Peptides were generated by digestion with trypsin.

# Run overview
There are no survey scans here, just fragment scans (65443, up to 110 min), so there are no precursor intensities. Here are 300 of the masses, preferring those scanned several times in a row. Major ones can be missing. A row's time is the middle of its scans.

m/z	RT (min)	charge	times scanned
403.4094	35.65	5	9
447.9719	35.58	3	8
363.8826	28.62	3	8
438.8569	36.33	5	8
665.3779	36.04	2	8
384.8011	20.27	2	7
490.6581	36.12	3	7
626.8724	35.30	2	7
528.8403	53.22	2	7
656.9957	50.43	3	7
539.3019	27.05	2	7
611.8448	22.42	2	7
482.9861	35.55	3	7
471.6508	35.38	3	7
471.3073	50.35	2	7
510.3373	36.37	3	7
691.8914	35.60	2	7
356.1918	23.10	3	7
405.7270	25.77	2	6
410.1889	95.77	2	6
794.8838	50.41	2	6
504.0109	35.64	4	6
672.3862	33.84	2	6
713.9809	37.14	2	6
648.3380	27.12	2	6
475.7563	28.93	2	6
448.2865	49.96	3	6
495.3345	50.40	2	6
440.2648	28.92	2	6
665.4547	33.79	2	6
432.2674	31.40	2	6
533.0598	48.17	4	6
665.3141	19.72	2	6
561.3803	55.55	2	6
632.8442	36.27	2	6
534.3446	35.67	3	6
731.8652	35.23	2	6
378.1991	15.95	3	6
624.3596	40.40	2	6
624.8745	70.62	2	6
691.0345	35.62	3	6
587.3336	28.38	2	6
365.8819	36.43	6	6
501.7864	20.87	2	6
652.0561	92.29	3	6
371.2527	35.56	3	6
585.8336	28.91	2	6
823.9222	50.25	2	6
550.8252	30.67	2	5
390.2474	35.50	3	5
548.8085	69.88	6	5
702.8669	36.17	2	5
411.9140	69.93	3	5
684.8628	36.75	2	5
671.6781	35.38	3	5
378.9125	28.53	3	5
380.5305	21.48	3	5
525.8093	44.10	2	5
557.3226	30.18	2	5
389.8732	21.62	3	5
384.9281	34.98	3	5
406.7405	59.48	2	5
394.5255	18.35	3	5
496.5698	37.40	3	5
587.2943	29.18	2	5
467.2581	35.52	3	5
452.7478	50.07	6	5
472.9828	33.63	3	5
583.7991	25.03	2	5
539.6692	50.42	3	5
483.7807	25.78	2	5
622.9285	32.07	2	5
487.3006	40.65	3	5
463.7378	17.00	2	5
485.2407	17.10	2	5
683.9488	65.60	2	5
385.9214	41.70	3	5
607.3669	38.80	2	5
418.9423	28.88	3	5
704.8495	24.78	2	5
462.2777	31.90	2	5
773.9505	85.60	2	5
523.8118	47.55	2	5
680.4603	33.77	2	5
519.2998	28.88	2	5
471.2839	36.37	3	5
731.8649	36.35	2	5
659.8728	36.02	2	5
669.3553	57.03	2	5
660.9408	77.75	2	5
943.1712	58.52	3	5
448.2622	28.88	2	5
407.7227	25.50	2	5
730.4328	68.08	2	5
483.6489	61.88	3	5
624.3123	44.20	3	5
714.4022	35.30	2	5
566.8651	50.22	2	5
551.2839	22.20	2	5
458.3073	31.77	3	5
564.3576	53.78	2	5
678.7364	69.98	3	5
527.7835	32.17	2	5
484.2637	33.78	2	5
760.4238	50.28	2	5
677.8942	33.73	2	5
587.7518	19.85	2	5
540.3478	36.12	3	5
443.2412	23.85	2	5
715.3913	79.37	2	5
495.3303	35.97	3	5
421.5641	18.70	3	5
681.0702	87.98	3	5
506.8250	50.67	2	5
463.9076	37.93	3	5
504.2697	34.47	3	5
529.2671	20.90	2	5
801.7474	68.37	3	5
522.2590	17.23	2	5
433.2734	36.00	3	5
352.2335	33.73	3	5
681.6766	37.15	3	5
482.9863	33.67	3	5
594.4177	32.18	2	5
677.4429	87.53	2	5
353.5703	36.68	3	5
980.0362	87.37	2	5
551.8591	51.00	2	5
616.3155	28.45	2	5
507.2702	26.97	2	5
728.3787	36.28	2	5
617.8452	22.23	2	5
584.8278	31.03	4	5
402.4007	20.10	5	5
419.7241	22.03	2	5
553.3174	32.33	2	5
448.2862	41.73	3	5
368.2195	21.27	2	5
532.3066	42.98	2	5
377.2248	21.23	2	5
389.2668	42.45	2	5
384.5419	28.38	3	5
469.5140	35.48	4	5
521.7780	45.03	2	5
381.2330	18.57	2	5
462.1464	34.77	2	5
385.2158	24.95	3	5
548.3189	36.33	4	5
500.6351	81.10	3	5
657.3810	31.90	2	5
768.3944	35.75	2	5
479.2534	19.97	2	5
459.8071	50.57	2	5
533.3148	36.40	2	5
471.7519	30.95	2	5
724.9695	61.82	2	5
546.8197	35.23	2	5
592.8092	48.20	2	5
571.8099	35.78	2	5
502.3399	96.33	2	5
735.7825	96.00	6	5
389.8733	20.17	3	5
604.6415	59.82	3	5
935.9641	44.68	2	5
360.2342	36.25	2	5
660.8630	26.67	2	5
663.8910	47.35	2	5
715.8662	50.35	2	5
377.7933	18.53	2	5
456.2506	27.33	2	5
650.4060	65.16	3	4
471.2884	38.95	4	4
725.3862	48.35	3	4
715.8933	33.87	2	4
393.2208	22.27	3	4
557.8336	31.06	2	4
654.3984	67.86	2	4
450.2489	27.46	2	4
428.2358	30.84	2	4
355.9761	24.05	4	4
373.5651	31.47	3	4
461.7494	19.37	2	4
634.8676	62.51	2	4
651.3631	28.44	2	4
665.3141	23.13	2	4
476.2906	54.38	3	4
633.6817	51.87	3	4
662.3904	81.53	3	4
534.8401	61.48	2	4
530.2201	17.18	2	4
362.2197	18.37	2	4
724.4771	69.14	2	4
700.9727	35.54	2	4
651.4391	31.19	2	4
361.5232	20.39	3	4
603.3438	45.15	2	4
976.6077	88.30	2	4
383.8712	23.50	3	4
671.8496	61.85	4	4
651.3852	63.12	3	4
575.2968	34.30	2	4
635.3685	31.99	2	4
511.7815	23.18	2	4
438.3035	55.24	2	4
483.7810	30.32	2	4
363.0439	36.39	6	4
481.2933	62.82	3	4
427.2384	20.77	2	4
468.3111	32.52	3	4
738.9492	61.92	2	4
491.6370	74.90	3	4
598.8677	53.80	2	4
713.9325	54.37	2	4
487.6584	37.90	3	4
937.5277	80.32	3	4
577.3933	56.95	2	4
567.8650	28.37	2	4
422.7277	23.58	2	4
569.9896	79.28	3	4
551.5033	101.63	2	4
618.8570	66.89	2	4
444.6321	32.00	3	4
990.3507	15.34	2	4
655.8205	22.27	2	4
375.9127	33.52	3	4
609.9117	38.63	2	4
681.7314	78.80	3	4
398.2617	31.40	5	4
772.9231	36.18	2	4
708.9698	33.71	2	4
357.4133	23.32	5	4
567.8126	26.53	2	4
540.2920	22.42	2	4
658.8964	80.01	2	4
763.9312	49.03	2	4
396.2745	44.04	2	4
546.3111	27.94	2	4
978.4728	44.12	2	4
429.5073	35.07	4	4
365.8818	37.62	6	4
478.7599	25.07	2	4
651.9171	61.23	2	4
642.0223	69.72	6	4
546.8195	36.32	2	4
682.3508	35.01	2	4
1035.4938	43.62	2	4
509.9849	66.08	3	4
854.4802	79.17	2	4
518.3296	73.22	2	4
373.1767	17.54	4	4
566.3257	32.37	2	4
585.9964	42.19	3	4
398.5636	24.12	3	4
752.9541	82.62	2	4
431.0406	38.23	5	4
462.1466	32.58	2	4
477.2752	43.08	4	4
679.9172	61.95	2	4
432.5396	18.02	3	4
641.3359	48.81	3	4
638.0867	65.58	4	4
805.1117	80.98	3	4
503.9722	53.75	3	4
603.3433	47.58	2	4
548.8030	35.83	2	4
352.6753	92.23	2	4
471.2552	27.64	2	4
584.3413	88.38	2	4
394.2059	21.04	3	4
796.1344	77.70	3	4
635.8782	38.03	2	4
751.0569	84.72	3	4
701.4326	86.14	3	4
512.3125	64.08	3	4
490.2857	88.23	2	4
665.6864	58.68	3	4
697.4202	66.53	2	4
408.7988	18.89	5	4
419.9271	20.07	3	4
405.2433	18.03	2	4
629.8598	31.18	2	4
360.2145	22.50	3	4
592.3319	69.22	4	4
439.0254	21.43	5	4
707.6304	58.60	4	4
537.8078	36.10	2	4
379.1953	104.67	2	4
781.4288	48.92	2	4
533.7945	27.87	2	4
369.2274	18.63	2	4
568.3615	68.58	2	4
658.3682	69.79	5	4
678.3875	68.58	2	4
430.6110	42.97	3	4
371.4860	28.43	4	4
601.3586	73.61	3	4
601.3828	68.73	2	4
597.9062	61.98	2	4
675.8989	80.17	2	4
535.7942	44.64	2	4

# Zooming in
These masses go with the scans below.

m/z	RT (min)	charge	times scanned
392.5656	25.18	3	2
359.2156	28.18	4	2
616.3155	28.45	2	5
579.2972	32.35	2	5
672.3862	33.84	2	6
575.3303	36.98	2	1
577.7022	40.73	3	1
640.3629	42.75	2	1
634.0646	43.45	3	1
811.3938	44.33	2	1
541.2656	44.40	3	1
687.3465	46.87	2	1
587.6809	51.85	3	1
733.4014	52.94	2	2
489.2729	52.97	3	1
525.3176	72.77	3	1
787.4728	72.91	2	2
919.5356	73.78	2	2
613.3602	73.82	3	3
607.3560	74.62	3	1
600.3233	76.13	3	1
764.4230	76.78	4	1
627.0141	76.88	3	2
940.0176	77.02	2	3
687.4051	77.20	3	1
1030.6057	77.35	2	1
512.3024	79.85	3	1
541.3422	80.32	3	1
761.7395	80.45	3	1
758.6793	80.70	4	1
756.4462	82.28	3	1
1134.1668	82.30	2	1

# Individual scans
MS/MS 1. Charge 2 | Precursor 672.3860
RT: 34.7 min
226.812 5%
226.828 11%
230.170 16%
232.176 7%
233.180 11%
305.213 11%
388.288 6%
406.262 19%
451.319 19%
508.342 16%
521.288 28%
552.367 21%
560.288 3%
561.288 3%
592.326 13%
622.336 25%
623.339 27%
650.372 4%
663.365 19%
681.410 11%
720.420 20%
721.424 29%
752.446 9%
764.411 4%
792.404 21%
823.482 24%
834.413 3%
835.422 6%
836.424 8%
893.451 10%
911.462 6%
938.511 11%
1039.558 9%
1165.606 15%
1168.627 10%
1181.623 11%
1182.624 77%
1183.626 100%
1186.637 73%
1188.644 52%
Proposed peptides: {"[TMTpro]-TDAAETK[TMTpro]": "very high"}
Matched peaks:
521.288,b2
823.482,y5
552.367,y2
792.404,b5
663.365,b4
451.319,y1
406.262,b1
592.326,b3
938.511,y6
305.213,cleaved tag
681.410,y3
893.451,b6
752.446,y4
764.411,a5

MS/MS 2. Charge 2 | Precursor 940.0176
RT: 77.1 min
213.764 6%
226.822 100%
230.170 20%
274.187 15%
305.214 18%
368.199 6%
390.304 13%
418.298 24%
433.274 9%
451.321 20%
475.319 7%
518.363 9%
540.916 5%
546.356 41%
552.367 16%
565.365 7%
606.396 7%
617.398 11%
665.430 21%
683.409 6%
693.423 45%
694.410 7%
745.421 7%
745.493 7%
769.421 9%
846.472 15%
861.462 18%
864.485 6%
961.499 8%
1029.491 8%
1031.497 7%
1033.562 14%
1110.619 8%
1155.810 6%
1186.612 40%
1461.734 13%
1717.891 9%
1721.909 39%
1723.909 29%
Proposed peptides: {"[TMTpro]-LGAFPQDYMTK[TMTpro]": "very high"}
Matched peaks:
693.423,b4
546.356,b3
1186.612,y7
418.298,b1
665.430,a4
451.321,y1
305.214,cleaved tag
552.367,y2
846.472,y4
1033.562,b7
1461.734,y10
390.304,a1
518.363,a3
961.499,y5
475.319,b2
683.409,y3

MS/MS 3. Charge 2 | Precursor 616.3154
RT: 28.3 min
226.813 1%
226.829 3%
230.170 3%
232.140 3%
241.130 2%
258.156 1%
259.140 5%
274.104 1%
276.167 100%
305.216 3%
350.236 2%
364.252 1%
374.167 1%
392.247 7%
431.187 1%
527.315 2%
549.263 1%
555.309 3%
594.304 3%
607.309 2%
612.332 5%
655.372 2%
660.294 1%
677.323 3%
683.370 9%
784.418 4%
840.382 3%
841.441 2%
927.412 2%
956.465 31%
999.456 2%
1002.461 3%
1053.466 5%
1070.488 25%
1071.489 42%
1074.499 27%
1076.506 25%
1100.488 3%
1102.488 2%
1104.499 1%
Proposed peptides: {"[TMTpro]-SYGATGDTR": "very high"}
Matched peaks:
276.167,y2
956.465,b7
683.370,b4
392.247,b1
612.332,b3
259.140,y2-NH3
784.418,b5
555.309,b2
840.382,y8
305.216,cleaved tag
677.323,y7
841.441,b6
607.309,precursor-H2O²⁺
655.372,a4
527.315,a2
274.104,internal-TGD
660.294,y7-NH3
364.252,a1
258.156,y2-H2O
431.187,y4-NH3
374.167,y3-NH3
549.263,y5

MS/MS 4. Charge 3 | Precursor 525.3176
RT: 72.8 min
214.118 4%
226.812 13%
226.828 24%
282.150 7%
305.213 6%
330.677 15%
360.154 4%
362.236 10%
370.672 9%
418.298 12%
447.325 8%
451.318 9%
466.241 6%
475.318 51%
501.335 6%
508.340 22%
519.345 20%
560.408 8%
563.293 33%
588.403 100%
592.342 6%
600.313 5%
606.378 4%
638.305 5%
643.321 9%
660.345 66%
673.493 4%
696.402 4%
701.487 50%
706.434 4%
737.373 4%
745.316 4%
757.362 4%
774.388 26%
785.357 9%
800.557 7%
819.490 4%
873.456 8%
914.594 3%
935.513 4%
Proposed peptides: {"[TMTpro]-GLIIVNPPYGAR": "very high"}
Matched peaks:
588.403,b3
660.345,y6
475.318,b2
701.487,b4
563.293,y5
774.388,y7
330.677,y6²⁺
362.236,b1
643.321,y6-NH3
873.456,y8
447.325,a2
560.408,a3
800.557,b5
282.150,y5²⁺
305.213,cleaved tag
466.241,y4
214.118,internal-VN
757.362,y7-NH3
673.493,a4
914.594,b6

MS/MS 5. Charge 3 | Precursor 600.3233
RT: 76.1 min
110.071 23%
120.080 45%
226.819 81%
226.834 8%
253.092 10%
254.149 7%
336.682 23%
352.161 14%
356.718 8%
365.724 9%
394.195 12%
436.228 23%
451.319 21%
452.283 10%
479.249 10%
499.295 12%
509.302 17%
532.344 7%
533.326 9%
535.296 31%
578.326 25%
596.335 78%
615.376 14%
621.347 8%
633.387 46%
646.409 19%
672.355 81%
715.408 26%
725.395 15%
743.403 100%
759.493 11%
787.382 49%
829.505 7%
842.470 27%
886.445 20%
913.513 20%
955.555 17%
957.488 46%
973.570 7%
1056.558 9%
Proposed peptides: {"[TMTpro]-FGSFVAVDHVNFR": "very high"}
Matched peaks:
743.403,b4
672.355,y5
596.335,b3
787.382,y6
957.488,y8
120.080,Imm-F
535.296,y4
842.470,b5
715.408,a4
578.326,b3-H2O
436.228,y3
110.071,Imm-H
336.682,y5²⁺
886.445,y7
913.513,b6
509.302,b2
725.395,b4-H2O
352.161,internal-VDH
394.195,y6²⁺
479.249,y8²⁺
253.092,internal-DH
452.283,b1
1056.558,y9

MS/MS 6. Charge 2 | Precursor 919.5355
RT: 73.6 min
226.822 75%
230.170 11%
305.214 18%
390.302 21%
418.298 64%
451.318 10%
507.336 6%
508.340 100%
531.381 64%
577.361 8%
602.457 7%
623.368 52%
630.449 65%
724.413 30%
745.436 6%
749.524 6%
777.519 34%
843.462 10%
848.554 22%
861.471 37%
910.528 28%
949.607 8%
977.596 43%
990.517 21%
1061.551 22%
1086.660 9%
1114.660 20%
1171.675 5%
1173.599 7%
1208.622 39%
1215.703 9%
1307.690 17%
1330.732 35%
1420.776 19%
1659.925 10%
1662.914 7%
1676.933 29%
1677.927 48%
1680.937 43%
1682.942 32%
Proposed peptides: {"[TMTpro]-ILVFAEHTN[Deamidated]GK[TMTpro]": "very high"}
Matched peaks:
508.340,y2
630.449,b3
531.381,b2
418.298,b1
623.368,y3
977.596,b6
1208.622,y8
861.471,y5
1330.732,b9
777.519,b4
724.413,y4
910.528,precursor-H2O²⁺
848.554,b5
1061.551,y7
990.517,y6
390.302,a1
1114.660,b7
1420.776,y10
305.214,cleaved tag
1307.690,y9
843.462,y5-H2O
451.318,y1
1086.660,a7
1215.703,b8
949.607,a6
602.457,a3
749.524,a4

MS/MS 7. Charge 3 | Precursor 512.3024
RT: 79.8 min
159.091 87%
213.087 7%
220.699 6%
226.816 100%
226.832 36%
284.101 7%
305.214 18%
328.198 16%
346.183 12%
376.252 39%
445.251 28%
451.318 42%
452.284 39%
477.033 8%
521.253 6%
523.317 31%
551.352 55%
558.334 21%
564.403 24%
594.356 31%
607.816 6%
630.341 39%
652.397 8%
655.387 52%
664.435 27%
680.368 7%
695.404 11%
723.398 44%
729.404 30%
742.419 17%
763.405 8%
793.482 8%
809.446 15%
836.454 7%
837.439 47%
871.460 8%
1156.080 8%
Proposed peptides: {"[TMTpro]-FVLESPLVNGR": "very high"}
Matched peaks:
551.352,b2
655.387,y6
452.284,b1
445.251,y4
664.435,b3
558.334,y5
305.214,cleaved tag
742.419,y7
328.198,y6²⁺
346.183,y3
793.482,b4
871.460,y8

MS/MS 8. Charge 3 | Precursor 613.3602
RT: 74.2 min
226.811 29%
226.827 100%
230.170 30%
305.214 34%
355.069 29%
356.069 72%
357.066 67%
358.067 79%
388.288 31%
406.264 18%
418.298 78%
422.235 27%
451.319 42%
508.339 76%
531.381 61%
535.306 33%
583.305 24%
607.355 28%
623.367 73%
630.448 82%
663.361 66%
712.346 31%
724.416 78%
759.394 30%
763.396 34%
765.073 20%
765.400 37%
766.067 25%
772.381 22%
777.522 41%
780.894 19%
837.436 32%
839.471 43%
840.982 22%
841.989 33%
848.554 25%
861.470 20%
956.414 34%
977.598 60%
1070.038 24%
The same neutral mass as scan 6, in a different charge state. The peaks in common include scan 6's b4, b5, b6, y1, y2, y3, y4 and y5.
Proposed peptides: {"[TMTpro]-ILVFAEHTN[Deamidated]GK[TMTpro]": "very high"}
Matched peaks:
630.448,b3
724.416,y4
418.298,b1
508.339,y2
623.367,y3
531.381,b2
977.598,b6
451.319,y1
777.522,b4
305.214,cleaved tag
607.355,precursor-H2O³⁺
422.235,y5-H2O²⁺
848.554,b5
861.470,y5

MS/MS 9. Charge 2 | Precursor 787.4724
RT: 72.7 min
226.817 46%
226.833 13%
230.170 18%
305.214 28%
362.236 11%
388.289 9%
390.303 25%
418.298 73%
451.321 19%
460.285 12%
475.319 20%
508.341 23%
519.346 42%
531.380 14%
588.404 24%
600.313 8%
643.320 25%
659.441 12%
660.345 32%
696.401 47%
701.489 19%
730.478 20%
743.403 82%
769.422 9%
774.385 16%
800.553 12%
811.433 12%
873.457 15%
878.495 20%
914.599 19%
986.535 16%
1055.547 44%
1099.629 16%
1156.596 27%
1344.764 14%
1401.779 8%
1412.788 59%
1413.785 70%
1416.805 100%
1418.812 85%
Same neutral mass as scan 4, at another charge and at about the same time. Recurring here: that scan's b2, b3, b4, b5, b6, y6, y7 and y8.
Proposed peptides: {"[TMTpro]-GLIIVNPPYGAR": "very high"}
Matched peaks:
660.345,y6
305.214,cleaved tag
643.320,y6-NH3
588.404,b3
475.319,b2
914.599,b6
701.489,b4
774.385,y7
986.535,y9
1099.629,y10
873.457,y8
800.553,b5
362.236,b1

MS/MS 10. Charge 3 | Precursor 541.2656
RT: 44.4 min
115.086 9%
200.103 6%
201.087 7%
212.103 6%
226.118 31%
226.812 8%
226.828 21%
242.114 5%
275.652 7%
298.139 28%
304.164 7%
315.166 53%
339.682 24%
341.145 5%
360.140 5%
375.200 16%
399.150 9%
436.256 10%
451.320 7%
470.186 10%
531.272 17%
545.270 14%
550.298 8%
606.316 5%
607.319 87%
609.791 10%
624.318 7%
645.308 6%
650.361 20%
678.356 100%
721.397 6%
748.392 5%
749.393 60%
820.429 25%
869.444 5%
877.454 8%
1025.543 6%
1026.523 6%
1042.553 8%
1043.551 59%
Proposed peptides: {"[TMTpro]-MGGGAAAGTEEAPQA": "very high"}
Matched peaks:
678.356,b5
607.319,b4
749.393,b6
315.166,y3
226.118,internal-PQ
298.139,y3-NH3
820.429,b7
650.361,a5
436.256,b1
877.454,b8
550.298,b3
201.087,y2-NH3
721.397,a6
200.103,y2-H2O
360.140,internal-TEE

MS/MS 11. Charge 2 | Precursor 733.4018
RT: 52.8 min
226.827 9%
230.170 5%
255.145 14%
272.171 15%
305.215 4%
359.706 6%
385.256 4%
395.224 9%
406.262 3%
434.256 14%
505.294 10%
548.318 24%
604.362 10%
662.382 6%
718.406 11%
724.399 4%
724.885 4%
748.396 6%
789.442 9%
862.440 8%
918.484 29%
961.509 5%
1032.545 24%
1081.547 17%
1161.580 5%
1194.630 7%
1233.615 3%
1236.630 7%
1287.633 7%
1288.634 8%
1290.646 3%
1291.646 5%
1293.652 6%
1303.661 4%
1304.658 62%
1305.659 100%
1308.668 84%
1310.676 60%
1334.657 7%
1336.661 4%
Proposed peptides: {"[TMTpro]-EAVNAEYIPR": "very high"}
Matched peaks:
918.484,b6
548.318,y4
1032.545,y9
1081.547,b7
272.171,y2
255.145,y2-NH3
434.256,b1
718.406,b4
604.362,b3
505.294,b2
789.442,b5
862.440,y7
1194.630,b8
748.396,y6
961.509,y8
724.399,precursor-H2O²⁺
385.256,y3
305.215,cleaved tag
724.885,precursor-NH3²⁺
406.262,a1

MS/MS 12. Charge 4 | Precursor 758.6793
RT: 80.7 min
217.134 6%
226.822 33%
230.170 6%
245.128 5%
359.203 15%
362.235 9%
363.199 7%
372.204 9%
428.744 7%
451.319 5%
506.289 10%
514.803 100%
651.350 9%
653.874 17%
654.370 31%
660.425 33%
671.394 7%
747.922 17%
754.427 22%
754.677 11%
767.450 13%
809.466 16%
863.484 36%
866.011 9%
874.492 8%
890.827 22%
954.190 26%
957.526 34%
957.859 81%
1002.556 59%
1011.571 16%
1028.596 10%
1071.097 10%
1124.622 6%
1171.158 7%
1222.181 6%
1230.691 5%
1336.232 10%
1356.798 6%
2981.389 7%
Proposed peptides: {"[TMTpro]-GPNTSLYIRPTLIGSEPFLGVRPSR": "high"}
Matched peaks:
514.803,y9²⁺
1002.556,b16²⁺
863.484,y16²⁺
654.370,y6-NH3
754.427,precursor-NH3⁴⁺
890.827,y24³⁺
653.874,b9²⁺
809.466,b12²⁺
1011.571,y9-NH3
359.203,y3
767.450,y7-NH3
754.677,precursor-NH3⁴⁺ M+1
506.289,y9-NH3²⁺
1028.596,y9
1071.097,y19-NH3²⁺
362.235,b1
866.011,b13²⁺
651.350,y12²⁺
874.492,b6
671.394,y6
1171.158,y21-NH3²⁺
217.134,internal-PF-CO
1124.622,b18²⁺
245.128,internal-PF

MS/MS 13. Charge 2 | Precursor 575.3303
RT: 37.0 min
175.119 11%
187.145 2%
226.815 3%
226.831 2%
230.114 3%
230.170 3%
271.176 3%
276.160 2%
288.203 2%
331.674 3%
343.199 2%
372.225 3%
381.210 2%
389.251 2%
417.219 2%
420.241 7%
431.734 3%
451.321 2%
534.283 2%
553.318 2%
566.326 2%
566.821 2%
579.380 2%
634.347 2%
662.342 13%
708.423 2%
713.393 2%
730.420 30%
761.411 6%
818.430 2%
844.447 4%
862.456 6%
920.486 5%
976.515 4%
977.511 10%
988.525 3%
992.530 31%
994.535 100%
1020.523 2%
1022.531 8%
Proposed peptides: {"[TMTpro]-DNQVTIR": "very high"}
Matched peaks:
730.420,y6
662.342,b3
175.119,y1
420.241,b1
862.456,b5
761.411,b4
844.447,b5-H2O
271.176,y2-NH3
372.225,y3-NH3
534.283,b2
389.251,y3
566.821,precursor-NH3²⁺
566.326,precursor-H2O²⁺
634.347,a3
713.393,y6-NH3
288.203,y2

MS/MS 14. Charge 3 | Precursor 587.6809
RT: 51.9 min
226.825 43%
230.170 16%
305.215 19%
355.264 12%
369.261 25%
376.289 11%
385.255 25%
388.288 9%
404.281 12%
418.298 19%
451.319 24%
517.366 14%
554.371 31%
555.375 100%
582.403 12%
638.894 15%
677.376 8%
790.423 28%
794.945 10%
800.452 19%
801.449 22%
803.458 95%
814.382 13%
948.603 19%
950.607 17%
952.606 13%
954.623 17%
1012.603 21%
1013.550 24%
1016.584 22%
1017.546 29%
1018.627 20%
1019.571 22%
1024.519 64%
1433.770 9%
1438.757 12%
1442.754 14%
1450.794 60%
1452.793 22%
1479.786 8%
Proposed peptides: {"[TMTpro]-K[TMTpro]PISNGAFYR": "low"}
Matched peaks:
1024.519,y9
369.261,b1²⁺
305.215,cleaved tag
638.894,b7²⁺
814.382,y7

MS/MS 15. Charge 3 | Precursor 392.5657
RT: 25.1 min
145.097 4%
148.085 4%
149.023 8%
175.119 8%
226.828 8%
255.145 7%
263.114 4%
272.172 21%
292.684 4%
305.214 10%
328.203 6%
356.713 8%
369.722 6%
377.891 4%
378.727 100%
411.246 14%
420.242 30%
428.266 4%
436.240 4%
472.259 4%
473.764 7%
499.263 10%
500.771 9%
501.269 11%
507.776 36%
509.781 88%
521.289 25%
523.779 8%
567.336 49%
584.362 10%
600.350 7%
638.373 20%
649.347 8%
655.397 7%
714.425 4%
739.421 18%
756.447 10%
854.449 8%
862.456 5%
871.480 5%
Proposed peptides: {"[TMTpro]-DTAGVRPR": "very high"}
Matched peaks:
378.727,y7²⁺
567.336,y5-NH3
420.242,b1
521.289,b2
272.172,y2
638.373,y6-NH3
739.421,y7-NH3
411.246,y3-NH3
584.362,y5
756.447,y7
305.214,cleaved tag
649.347,b4
175.119,y1
655.397,y6
255.145,y2-NH3
328.203,y6²⁺
369.722,y7-H2O²⁺
292.684,y5²⁺

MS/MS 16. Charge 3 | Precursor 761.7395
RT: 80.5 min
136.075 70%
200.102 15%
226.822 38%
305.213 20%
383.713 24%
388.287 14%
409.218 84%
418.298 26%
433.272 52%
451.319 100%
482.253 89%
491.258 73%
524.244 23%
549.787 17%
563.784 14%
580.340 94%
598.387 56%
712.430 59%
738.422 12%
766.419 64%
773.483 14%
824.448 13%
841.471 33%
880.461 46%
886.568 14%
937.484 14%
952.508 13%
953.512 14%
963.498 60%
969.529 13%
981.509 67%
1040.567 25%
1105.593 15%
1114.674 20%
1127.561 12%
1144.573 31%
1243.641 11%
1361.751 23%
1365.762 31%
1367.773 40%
Proposed peptides: {"[TMTpro]-QFWNTYVAQENFK[TMTpro]": "very high"}
Matched peaks:
451.319,y1
580.340,b2
136.075,Imm-Y
981.509,b5
766.419,b3
963.498,b5-H2O
712.430,y3
598.387,y2
433.272,b1
880.461,b4
841.471,y4
1144.573,b6
1040.567,y6
305.213,cleaved tag
200.102,internal-AQ
953.512,a5
952.508,y5-NH3
969.529,y5
824.448,y4-NH3
738.422,a3
1243.641,b7

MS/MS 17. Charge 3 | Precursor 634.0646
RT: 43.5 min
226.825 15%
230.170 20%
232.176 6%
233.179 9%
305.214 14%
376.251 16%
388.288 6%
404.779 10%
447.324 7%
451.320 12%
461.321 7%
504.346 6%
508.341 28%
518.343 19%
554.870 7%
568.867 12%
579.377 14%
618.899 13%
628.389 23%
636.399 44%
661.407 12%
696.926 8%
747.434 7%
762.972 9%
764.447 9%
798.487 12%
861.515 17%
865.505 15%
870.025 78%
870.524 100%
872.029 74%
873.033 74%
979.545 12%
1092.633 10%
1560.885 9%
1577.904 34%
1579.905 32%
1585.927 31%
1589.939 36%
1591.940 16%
Proposed peptides: {"[TMTpro]-AK[TMTpro]LNTQGAGK[TMTpro]": "very high"}
Matched peaks:
636.399,y4
508.341,y2
628.389,precursor-NH3³⁺
518.343,b4²⁺
376.251,b1
865.505,y6
579.377,y3
305.214,cleaved tag
979.545,y7
661.407,b7²⁺
451.320,y1
568.867,b5²⁺
404.779,b2²⁺
1092.633,y8
762.972,y9²⁺
696.926,b8²⁺
747.434,y5-NH3
461.321,b3²⁺

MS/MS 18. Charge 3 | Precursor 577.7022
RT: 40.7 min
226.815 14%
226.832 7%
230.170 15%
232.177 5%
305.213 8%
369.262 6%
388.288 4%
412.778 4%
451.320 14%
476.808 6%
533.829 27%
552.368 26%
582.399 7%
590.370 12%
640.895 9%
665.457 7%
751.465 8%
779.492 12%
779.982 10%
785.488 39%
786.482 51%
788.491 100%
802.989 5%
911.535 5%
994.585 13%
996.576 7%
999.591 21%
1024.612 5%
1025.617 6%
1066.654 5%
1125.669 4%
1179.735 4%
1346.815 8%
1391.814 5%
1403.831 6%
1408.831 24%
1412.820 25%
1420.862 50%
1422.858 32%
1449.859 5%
Proposed peptides: {"[TMTpro]-K[TMTpro]SQNITK[TMTpro]": "very high"}
Matched peaks:
533.829,b4²⁺
552.368,y2
451.320,y1
994.585,y6
779.492,y4
590.370,b5²⁺
640.895,b6²⁺
305.213,cleaved tag
665.457,y3
369.262,b1²⁺
476.808,b3²⁺
1066.654,b4
1179.735,b5
412.778,b2²⁺

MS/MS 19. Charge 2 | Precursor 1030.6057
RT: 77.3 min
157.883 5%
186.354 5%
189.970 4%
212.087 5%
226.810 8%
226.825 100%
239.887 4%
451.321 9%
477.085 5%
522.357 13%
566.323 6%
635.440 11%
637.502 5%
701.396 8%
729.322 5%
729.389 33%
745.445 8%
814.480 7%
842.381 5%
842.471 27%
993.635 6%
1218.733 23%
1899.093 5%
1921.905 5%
Proposed peptides: {"[TMTpro]-NFYIPQSATVIAK[TMTpro]": "very high"}
Matched peaks:
729.389,b3
842.471,b4
1218.733,y9
522.357,y2
635.440,y3
451.321,y1
701.396,a3
814.480,a4
566.323,b2
993.635,y7

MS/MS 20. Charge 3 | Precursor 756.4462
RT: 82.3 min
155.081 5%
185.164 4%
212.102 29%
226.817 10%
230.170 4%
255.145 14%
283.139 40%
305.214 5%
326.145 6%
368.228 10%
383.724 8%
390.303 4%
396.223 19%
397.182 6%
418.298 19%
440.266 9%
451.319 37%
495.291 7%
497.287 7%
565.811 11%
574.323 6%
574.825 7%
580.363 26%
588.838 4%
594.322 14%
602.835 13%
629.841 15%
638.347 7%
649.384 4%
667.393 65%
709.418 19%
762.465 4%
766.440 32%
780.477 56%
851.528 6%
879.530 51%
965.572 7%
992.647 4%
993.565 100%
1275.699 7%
Proposed peptides: {"[TMTpro]-IYQGLNPGGALVLSEK[TMTpro]": "very high"}
Matched peaks:
993.565,b6
667.393,y3
780.477,y4
879.530,b5
283.139,internal-PGGA
451.319,y1
766.440,b4
212.102,internal-NP
580.363,y2
396.223,internal-PGGAL
418.298,b1
709.418,b3
1275.699,b10
965.572,a6
495.291,internal-PGGALV
851.528,a5
326.145,internal-NPGG
305.214,cleaved tag
155.081,internal-PG
762.465,y4-H2O
649.384,y3-H2O
390.303,a1

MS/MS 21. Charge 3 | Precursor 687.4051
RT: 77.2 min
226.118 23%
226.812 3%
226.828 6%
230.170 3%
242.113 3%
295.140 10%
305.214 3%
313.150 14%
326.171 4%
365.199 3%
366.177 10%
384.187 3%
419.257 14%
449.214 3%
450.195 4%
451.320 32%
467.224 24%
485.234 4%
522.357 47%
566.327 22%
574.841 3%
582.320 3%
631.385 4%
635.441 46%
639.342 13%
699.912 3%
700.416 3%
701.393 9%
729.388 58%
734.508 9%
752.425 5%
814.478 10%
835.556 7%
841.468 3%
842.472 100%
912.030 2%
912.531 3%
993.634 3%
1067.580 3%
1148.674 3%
The same neutral mass as scan 19, in a different charge state and at about the same time. Shared peaks include that scan's b2, b3, b4, y1, y2, y3 and y7.
Proposed peptides: {"[TMTpro]-NFYIPQSATVIAK[TMTpro]": "very high"}
Matched peaks:
842.472,b4
729.388,b3
522.357,y2
635.441,y3
451.320,y1
226.118,internal-PQ
566.327,b2
419.257,b1
313.150,internal-PQS
295.140,internal-PQS-H2O
814.478,a4
701.393,a3
734.508,y4
835.556,y5
485.234,internal-PQSAT
305.214,cleaved tag
1067.580,b6
993.634,y7
384.187,internal-PQSA

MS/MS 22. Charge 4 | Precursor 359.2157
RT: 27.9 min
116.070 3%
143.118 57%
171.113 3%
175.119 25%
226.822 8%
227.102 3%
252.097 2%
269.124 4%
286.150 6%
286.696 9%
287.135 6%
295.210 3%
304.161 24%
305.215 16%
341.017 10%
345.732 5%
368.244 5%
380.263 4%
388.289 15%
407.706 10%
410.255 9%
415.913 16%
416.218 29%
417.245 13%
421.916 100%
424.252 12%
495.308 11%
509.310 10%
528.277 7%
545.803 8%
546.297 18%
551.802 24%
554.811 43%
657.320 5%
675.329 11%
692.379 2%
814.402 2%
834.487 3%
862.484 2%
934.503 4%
Proposed peptides: {"GIK[TMTpro]REEIER": "very high"}
Matched peaks:
421.916,y7³⁺
143.118,a2
416.218,y6²⁺
175.119,y1
304.161,y2
305.215,cleaved tag
417.245,y3
675.329,y5
407.706,y6-NH3²⁺
528.277,y4-H2O
286.150,y2-H2O
287.135,y2-NH3
657.320,y5-H2O
380.263,b4²⁺
171.113,b2
814.402,y6-NH3

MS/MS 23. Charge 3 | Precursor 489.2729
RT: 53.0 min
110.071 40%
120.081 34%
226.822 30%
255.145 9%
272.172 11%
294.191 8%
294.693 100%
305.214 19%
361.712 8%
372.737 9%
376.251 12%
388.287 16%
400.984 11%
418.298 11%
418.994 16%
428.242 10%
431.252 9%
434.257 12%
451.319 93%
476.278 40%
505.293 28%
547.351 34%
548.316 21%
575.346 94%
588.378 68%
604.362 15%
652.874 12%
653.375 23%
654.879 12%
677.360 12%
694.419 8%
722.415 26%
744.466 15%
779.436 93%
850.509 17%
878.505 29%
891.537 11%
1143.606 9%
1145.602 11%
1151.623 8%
The same neutral mass as scan 11, at another charge and at about the same time. Recurring here: scan 11's b1, b2, b3, y2 and y4.
Proposed peptides: {"[TMTpro]-EAVNAEYIPR": "high"}
Matched peaks:
505.293,b2
548.316,y4
305.214,cleaved tag
604.362,b3
434.257,b1
677.360,y5
272.172,y2
255.145,y2-NH3
Another precursor seems to contribute: [TMTpro]-GGGVFGVHK[TMTpro], 3+, precursor 489.30. Ions: y1 451.319, b3 476.278, b4 575.346, y2 588.378, b5 722.415, y4 744.466, b6 779.436, b7 878.505, y5 891.537

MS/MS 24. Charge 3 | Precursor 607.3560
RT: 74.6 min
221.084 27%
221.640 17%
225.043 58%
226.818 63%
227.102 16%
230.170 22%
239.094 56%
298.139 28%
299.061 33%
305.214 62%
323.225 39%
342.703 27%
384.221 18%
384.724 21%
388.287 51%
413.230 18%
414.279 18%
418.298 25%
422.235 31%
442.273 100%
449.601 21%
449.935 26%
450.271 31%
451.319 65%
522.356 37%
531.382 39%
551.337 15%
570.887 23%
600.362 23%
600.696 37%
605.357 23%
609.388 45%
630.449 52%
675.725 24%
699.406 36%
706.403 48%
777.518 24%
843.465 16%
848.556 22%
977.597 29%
Against scan 6, the neutral mass is about 18.01 Da lighter. The peaks in common include that scan's b1, b2, b3, b4, b5, b6 and y1. Shifted by that mass: that scan's y3 to 605.357, y4 to 706.403, y5 to 843.465.
Proposed peptides: {"[TMTpro]-ILVFAEHTN[Ammonia-loss]GK[TMTpro]": "moderate"}
Matched peaks:
451.319,y1
305.214,cleaved tag
630.449,b3
706.403,y4
531.382,b2
422.235,y5²⁺
977.597,b6
418.298,b1
777.518,b4
605.357,y3
848.556,b5
413.230,y5-H2O²⁺
843.465,y5

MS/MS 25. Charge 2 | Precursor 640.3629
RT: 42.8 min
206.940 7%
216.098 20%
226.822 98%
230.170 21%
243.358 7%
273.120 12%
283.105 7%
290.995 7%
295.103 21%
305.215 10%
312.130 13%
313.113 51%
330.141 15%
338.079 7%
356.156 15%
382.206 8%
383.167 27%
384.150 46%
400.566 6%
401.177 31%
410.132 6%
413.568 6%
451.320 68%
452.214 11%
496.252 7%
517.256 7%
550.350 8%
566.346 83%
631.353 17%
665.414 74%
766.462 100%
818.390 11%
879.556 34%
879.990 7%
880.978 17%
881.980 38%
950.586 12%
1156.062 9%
Proposed peptides: {"QSNALTVDK[TMTpro]": "very high"}
Matched peaks:
766.462,y4
566.346,y2
665.414,y3
451.320,y1
313.113,b3-NH3
384.150,b4-NH3
879.556,y5
401.177,b4
383.167,b4-H2O
216.098,b2
631.353,precursor-H2O²⁺
330.141,b3
312.130,b3-H2O
273.120,internal-SNA
950.586,y6
305.215,cleaved tag
496.252,b5-H2O

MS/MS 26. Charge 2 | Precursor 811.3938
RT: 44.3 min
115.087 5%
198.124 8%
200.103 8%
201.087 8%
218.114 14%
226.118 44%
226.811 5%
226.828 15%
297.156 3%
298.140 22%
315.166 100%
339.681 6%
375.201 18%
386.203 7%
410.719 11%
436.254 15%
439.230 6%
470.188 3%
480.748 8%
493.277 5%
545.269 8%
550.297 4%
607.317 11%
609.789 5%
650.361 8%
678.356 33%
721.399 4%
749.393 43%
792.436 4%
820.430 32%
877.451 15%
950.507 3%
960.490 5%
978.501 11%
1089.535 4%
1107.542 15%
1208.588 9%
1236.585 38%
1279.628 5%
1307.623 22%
The same neutral mass as scan 10, in a different charge state and at about the same time. The peaks in common include scan 10's b1, b3, b4, b5, b6, b7, b8 and y3.
Proposed peptides: {"[TMTpro]-MGGGAAAGTEEAPQA": "very high"}
Matched peaks:
315.166,y3
226.118,internal-PQ
749.393,b6
1236.585,b11
678.356,b5
820.430,b7
298.140,y3-NH3
1307.623,b12
1107.542,b10
877.451,b8
436.254,b1
218.114,y2
607.317,b4
978.501,b9
1208.588,a11
201.087,y2-NH3
198.124,internal-PQ-CO
200.103,y2-H2O
650.361,a5
386.203,y4
1279.628,a12
493.277,b2
960.490,b9-H2O
550.297,b3
1089.535,b10-H2O
792.436,a7
721.399,a6
297.156,y3-H2O
950.507,a9

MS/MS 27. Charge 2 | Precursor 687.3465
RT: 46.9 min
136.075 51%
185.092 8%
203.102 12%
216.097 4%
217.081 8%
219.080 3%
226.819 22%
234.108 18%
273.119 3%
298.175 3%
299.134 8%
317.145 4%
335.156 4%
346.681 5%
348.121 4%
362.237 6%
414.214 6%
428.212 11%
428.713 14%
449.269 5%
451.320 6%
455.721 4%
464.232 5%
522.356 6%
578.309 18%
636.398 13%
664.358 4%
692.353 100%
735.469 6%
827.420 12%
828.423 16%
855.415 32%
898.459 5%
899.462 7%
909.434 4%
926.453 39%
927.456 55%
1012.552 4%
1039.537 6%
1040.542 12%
Proposed peptides: {"[TMTpro]-GSENYALTTN": "very high"}
Matched peaks:
692.353,b4
136.075,Imm-Y
926.453,b6
855.415,b5
578.309,b3
234.108,y2
827.420,a5
203.102,internal-TT
217.081,y2-NH3
185.092,internal-TT-H2O
1039.537,b7
362.237,b1
898.459,a6
449.269,b2
216.097,y2-H2O
335.156,y3
909.434,b6-NH3
664.358,a4
317.145,y3-H2O

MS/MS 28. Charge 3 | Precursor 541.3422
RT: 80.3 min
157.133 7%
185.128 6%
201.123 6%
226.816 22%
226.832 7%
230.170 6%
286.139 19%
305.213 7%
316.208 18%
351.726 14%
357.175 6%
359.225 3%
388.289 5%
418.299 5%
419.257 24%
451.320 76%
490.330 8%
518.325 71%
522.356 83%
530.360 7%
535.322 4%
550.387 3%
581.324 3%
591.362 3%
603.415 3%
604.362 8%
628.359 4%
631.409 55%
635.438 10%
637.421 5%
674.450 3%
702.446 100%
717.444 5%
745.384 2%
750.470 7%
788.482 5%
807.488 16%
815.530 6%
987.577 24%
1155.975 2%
Proposed peptides: {"[TMTpro]-NVLALGDLAK[TMTpro]": "very high"}
Matched peaks:
702.446,b4
522.356,y2
451.320,y1
518.325,b2
631.409,b3
419.257,b1
987.577,b7
286.139,internal-LGD
807.488,y5
635.438,y3
490.330,a2
750.470,y4
157.133,internal-LA-CO
305.213,cleaved tag
357.175,internal-ALGD
815.530,b5
185.128,internal-LA
674.450,a4
603.415,a3

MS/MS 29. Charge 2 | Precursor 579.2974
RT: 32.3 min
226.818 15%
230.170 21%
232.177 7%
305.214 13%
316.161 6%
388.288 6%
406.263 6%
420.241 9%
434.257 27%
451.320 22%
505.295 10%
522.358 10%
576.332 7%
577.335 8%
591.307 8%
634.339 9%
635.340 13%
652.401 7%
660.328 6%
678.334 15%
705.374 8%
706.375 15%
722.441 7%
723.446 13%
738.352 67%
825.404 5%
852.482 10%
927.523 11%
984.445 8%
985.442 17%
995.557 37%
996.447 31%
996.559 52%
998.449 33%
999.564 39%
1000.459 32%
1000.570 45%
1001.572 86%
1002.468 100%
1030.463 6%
Proposed peptides: {"[TMTpro]-DGNSFSAR": "high"}
Matched peaks:
738.352,y7
678.334,b4
305.214,cleaved tag
420.241,b1
591.307,b3
660.328,b4-H2O
316.161,y3-NH3
825.404,b5

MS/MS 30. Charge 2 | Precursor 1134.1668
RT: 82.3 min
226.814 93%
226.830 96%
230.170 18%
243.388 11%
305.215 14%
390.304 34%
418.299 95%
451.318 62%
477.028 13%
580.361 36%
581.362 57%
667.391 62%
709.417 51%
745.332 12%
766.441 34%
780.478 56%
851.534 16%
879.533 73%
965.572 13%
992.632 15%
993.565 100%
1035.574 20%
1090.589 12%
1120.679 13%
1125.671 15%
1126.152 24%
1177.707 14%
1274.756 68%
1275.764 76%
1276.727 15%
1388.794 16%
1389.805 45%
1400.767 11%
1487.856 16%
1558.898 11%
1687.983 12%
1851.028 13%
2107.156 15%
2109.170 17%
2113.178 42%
The same neutral mass as scan 20, at another charge and at about the same time. Recurring here: that scan's b3, b4, b5, b6, y1, y2, y3 and y4.
Proposed peptides: {"[TMTpro]-IYQGLNPGGALVLSEK[TMTpro]": "very high"}
Matched peaks:
993.565,b6
418.299,b1
1275.764,y10 M+1
879.533,b5
1274.756,y10
451.318,y1
667.391,y3
581.362,b2
780.478,y4
709.417,b3
580.361,y2
766.441,b4
390.304,a1
851.534,a5
1388.794,b11
1487.856,b12
1125.671,precursor-NH3²⁺
992.632,y6
305.215,cleaved tag
1177.707,y9
1120.679,y8
965.572,a6
1687.983,b14
1558.898,y13

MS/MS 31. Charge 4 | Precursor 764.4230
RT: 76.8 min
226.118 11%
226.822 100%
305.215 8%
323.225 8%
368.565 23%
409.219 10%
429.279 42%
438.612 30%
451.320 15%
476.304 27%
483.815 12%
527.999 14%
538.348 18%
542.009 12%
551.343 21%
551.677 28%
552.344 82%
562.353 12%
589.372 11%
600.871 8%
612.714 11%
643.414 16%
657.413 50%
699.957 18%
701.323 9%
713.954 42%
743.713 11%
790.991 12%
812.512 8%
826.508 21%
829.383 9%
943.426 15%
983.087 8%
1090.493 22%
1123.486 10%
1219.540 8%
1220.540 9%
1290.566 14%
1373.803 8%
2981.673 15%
Proposed peptides: {"[TMTpro]-K[TMTpro]TQHPLLPGAIAEFNQYEFSR": "very high"}
Matched peaks:
552.344,b4²⁺
657.413,b6²⁺
713.954,b7²⁺
438.612,b6³⁺
551.677,b10³⁺ M+1
476.304,b7³⁺
368.565,b4³⁺
1090.493,y8
551.343,b10³⁺
826.508,b10²⁺
943.426,y7
1290.566,y10
483.815,b3²⁺
790.991,b9²⁺
226.118,internal-PGA
612.714,b12³⁺
409.219,y3
829.383,y6
1220.540,y9 M+1
701.323,y5
1219.540,y9
600.871,b5²⁺
305.215,cleaved tag
983.087,b13²⁺

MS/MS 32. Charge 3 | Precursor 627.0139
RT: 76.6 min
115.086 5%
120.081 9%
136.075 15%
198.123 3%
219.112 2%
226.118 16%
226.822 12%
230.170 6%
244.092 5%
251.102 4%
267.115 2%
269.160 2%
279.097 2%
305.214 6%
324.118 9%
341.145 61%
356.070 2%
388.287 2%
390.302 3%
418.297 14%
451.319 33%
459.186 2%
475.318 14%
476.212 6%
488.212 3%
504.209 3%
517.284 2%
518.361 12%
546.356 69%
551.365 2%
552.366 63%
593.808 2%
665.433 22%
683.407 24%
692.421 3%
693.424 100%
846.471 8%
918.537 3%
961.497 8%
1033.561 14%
Same neutral mass as scan 2, in a different charge state. Shared peaks include that scan's b3, b4, b7, y1, y2, y3, y4 and y5.
Proposed peptides: {"[TMTpro]-LGAFPQDYMTK[TMTpro]": "very high"}
Matched peaks:
693.424,b4
546.356,b3
552.366,y2
341.145,internal-PQD
451.319,y1
683.407,y3
665.433,a4
226.118,internal-PQ
136.075,Imm-Y
475.318,b2
418.297,b1
1033.561,b7
518.361,a3
120.081,Imm-F
846.471,y4
961.497,y5
305.214,cleaved tag
244.092,internal-QD
251.102,internal-DY-CO
390.302,a1
918.537,b6
504.209,internal-PQDY
488.212,internal-FPQD
198.123,internal-PQ-CO
593.808,y7²⁺
279.097,internal-DY
219.112,internal-AF

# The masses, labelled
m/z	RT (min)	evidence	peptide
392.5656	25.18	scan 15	[TMTpro]-DTAGVRPR
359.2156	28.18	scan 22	GIK[TMTpro]REEIER
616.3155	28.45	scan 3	[TMTpro]-SYGATGDTR
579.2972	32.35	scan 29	[TMTpro]-DGNSFSAR
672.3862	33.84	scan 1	[TMTpro]-TDAAETK[TMTpro]
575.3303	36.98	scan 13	[TMTpro]-DNQVTIR
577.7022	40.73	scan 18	[TMTpro]-K[TMTpro]SQNITK[TMTpro]
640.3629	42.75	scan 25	QSNALTVDK[TMTpro]
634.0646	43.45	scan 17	[TMTpro]-AK[TMTpro]LNTQGAGK[TMTpro]
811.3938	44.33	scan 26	[TMTpro]-MGGGAAAGTEEAPQA
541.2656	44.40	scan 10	[TMTpro]-MGGGAAAGTEEAPQA
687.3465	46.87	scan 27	[TMTpro]-GSENYALTTN
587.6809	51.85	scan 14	[TMTpro]-K[TMTpro]PISNGAFYR (uncertain)
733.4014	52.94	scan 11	[TMTpro]-EAVNAEYIPR
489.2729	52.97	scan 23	[TMTpro]-EAVNAEYIPR
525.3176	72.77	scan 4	[TMTpro]-GLIIVNPPYGAR
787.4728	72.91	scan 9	[TMTpro]-GLIIVNPPYGAR
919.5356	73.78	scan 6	[TMTpro]-ILVFAEHTN[Deamidated]GK[TMTpro]
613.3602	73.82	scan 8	[TMTpro]-ILVFAEHTN[Deamidated]GK[TMTpro]
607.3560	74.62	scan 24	[TMTpro]-ILVFAEHTN[Ammonia-loss]GK[TMTpro] (uncertain)
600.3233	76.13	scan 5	[TMTpro]-FGSFVAVDHVNFR
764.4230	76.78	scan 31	[TMTpro]-K[TMTpro]TQHPLLPGAIAEFNQYEFSR
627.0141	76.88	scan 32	[TMTpro]-LGAFPQDYMTK[TMTpro]
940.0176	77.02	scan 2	[TMTpro]-LGAFPQDYMTK[TMTpro]
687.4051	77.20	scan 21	[TMTpro]-NFYIPQSATVIAK[TMTpro]
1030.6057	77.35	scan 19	[TMTpro]-NFYIPQSATVIAK[TMTpro]
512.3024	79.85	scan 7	[TMTpro]-FVLESPLVNGR
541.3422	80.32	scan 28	[TMTpro]-NVLALGDLAK[TMTpro]
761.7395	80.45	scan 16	[TMTpro]-QFWNTYVAQENFK[TMTpro]
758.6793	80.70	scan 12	[TMTpro]-GPNTSLYIRPTLIGSEPFLGVRPSR
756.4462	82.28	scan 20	[TMTpro]-IYQGLNPGGALVLSEK[TMTpro]
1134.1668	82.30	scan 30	[TMTpro]-IYQGLNPGGALVLSEK[TMTpro]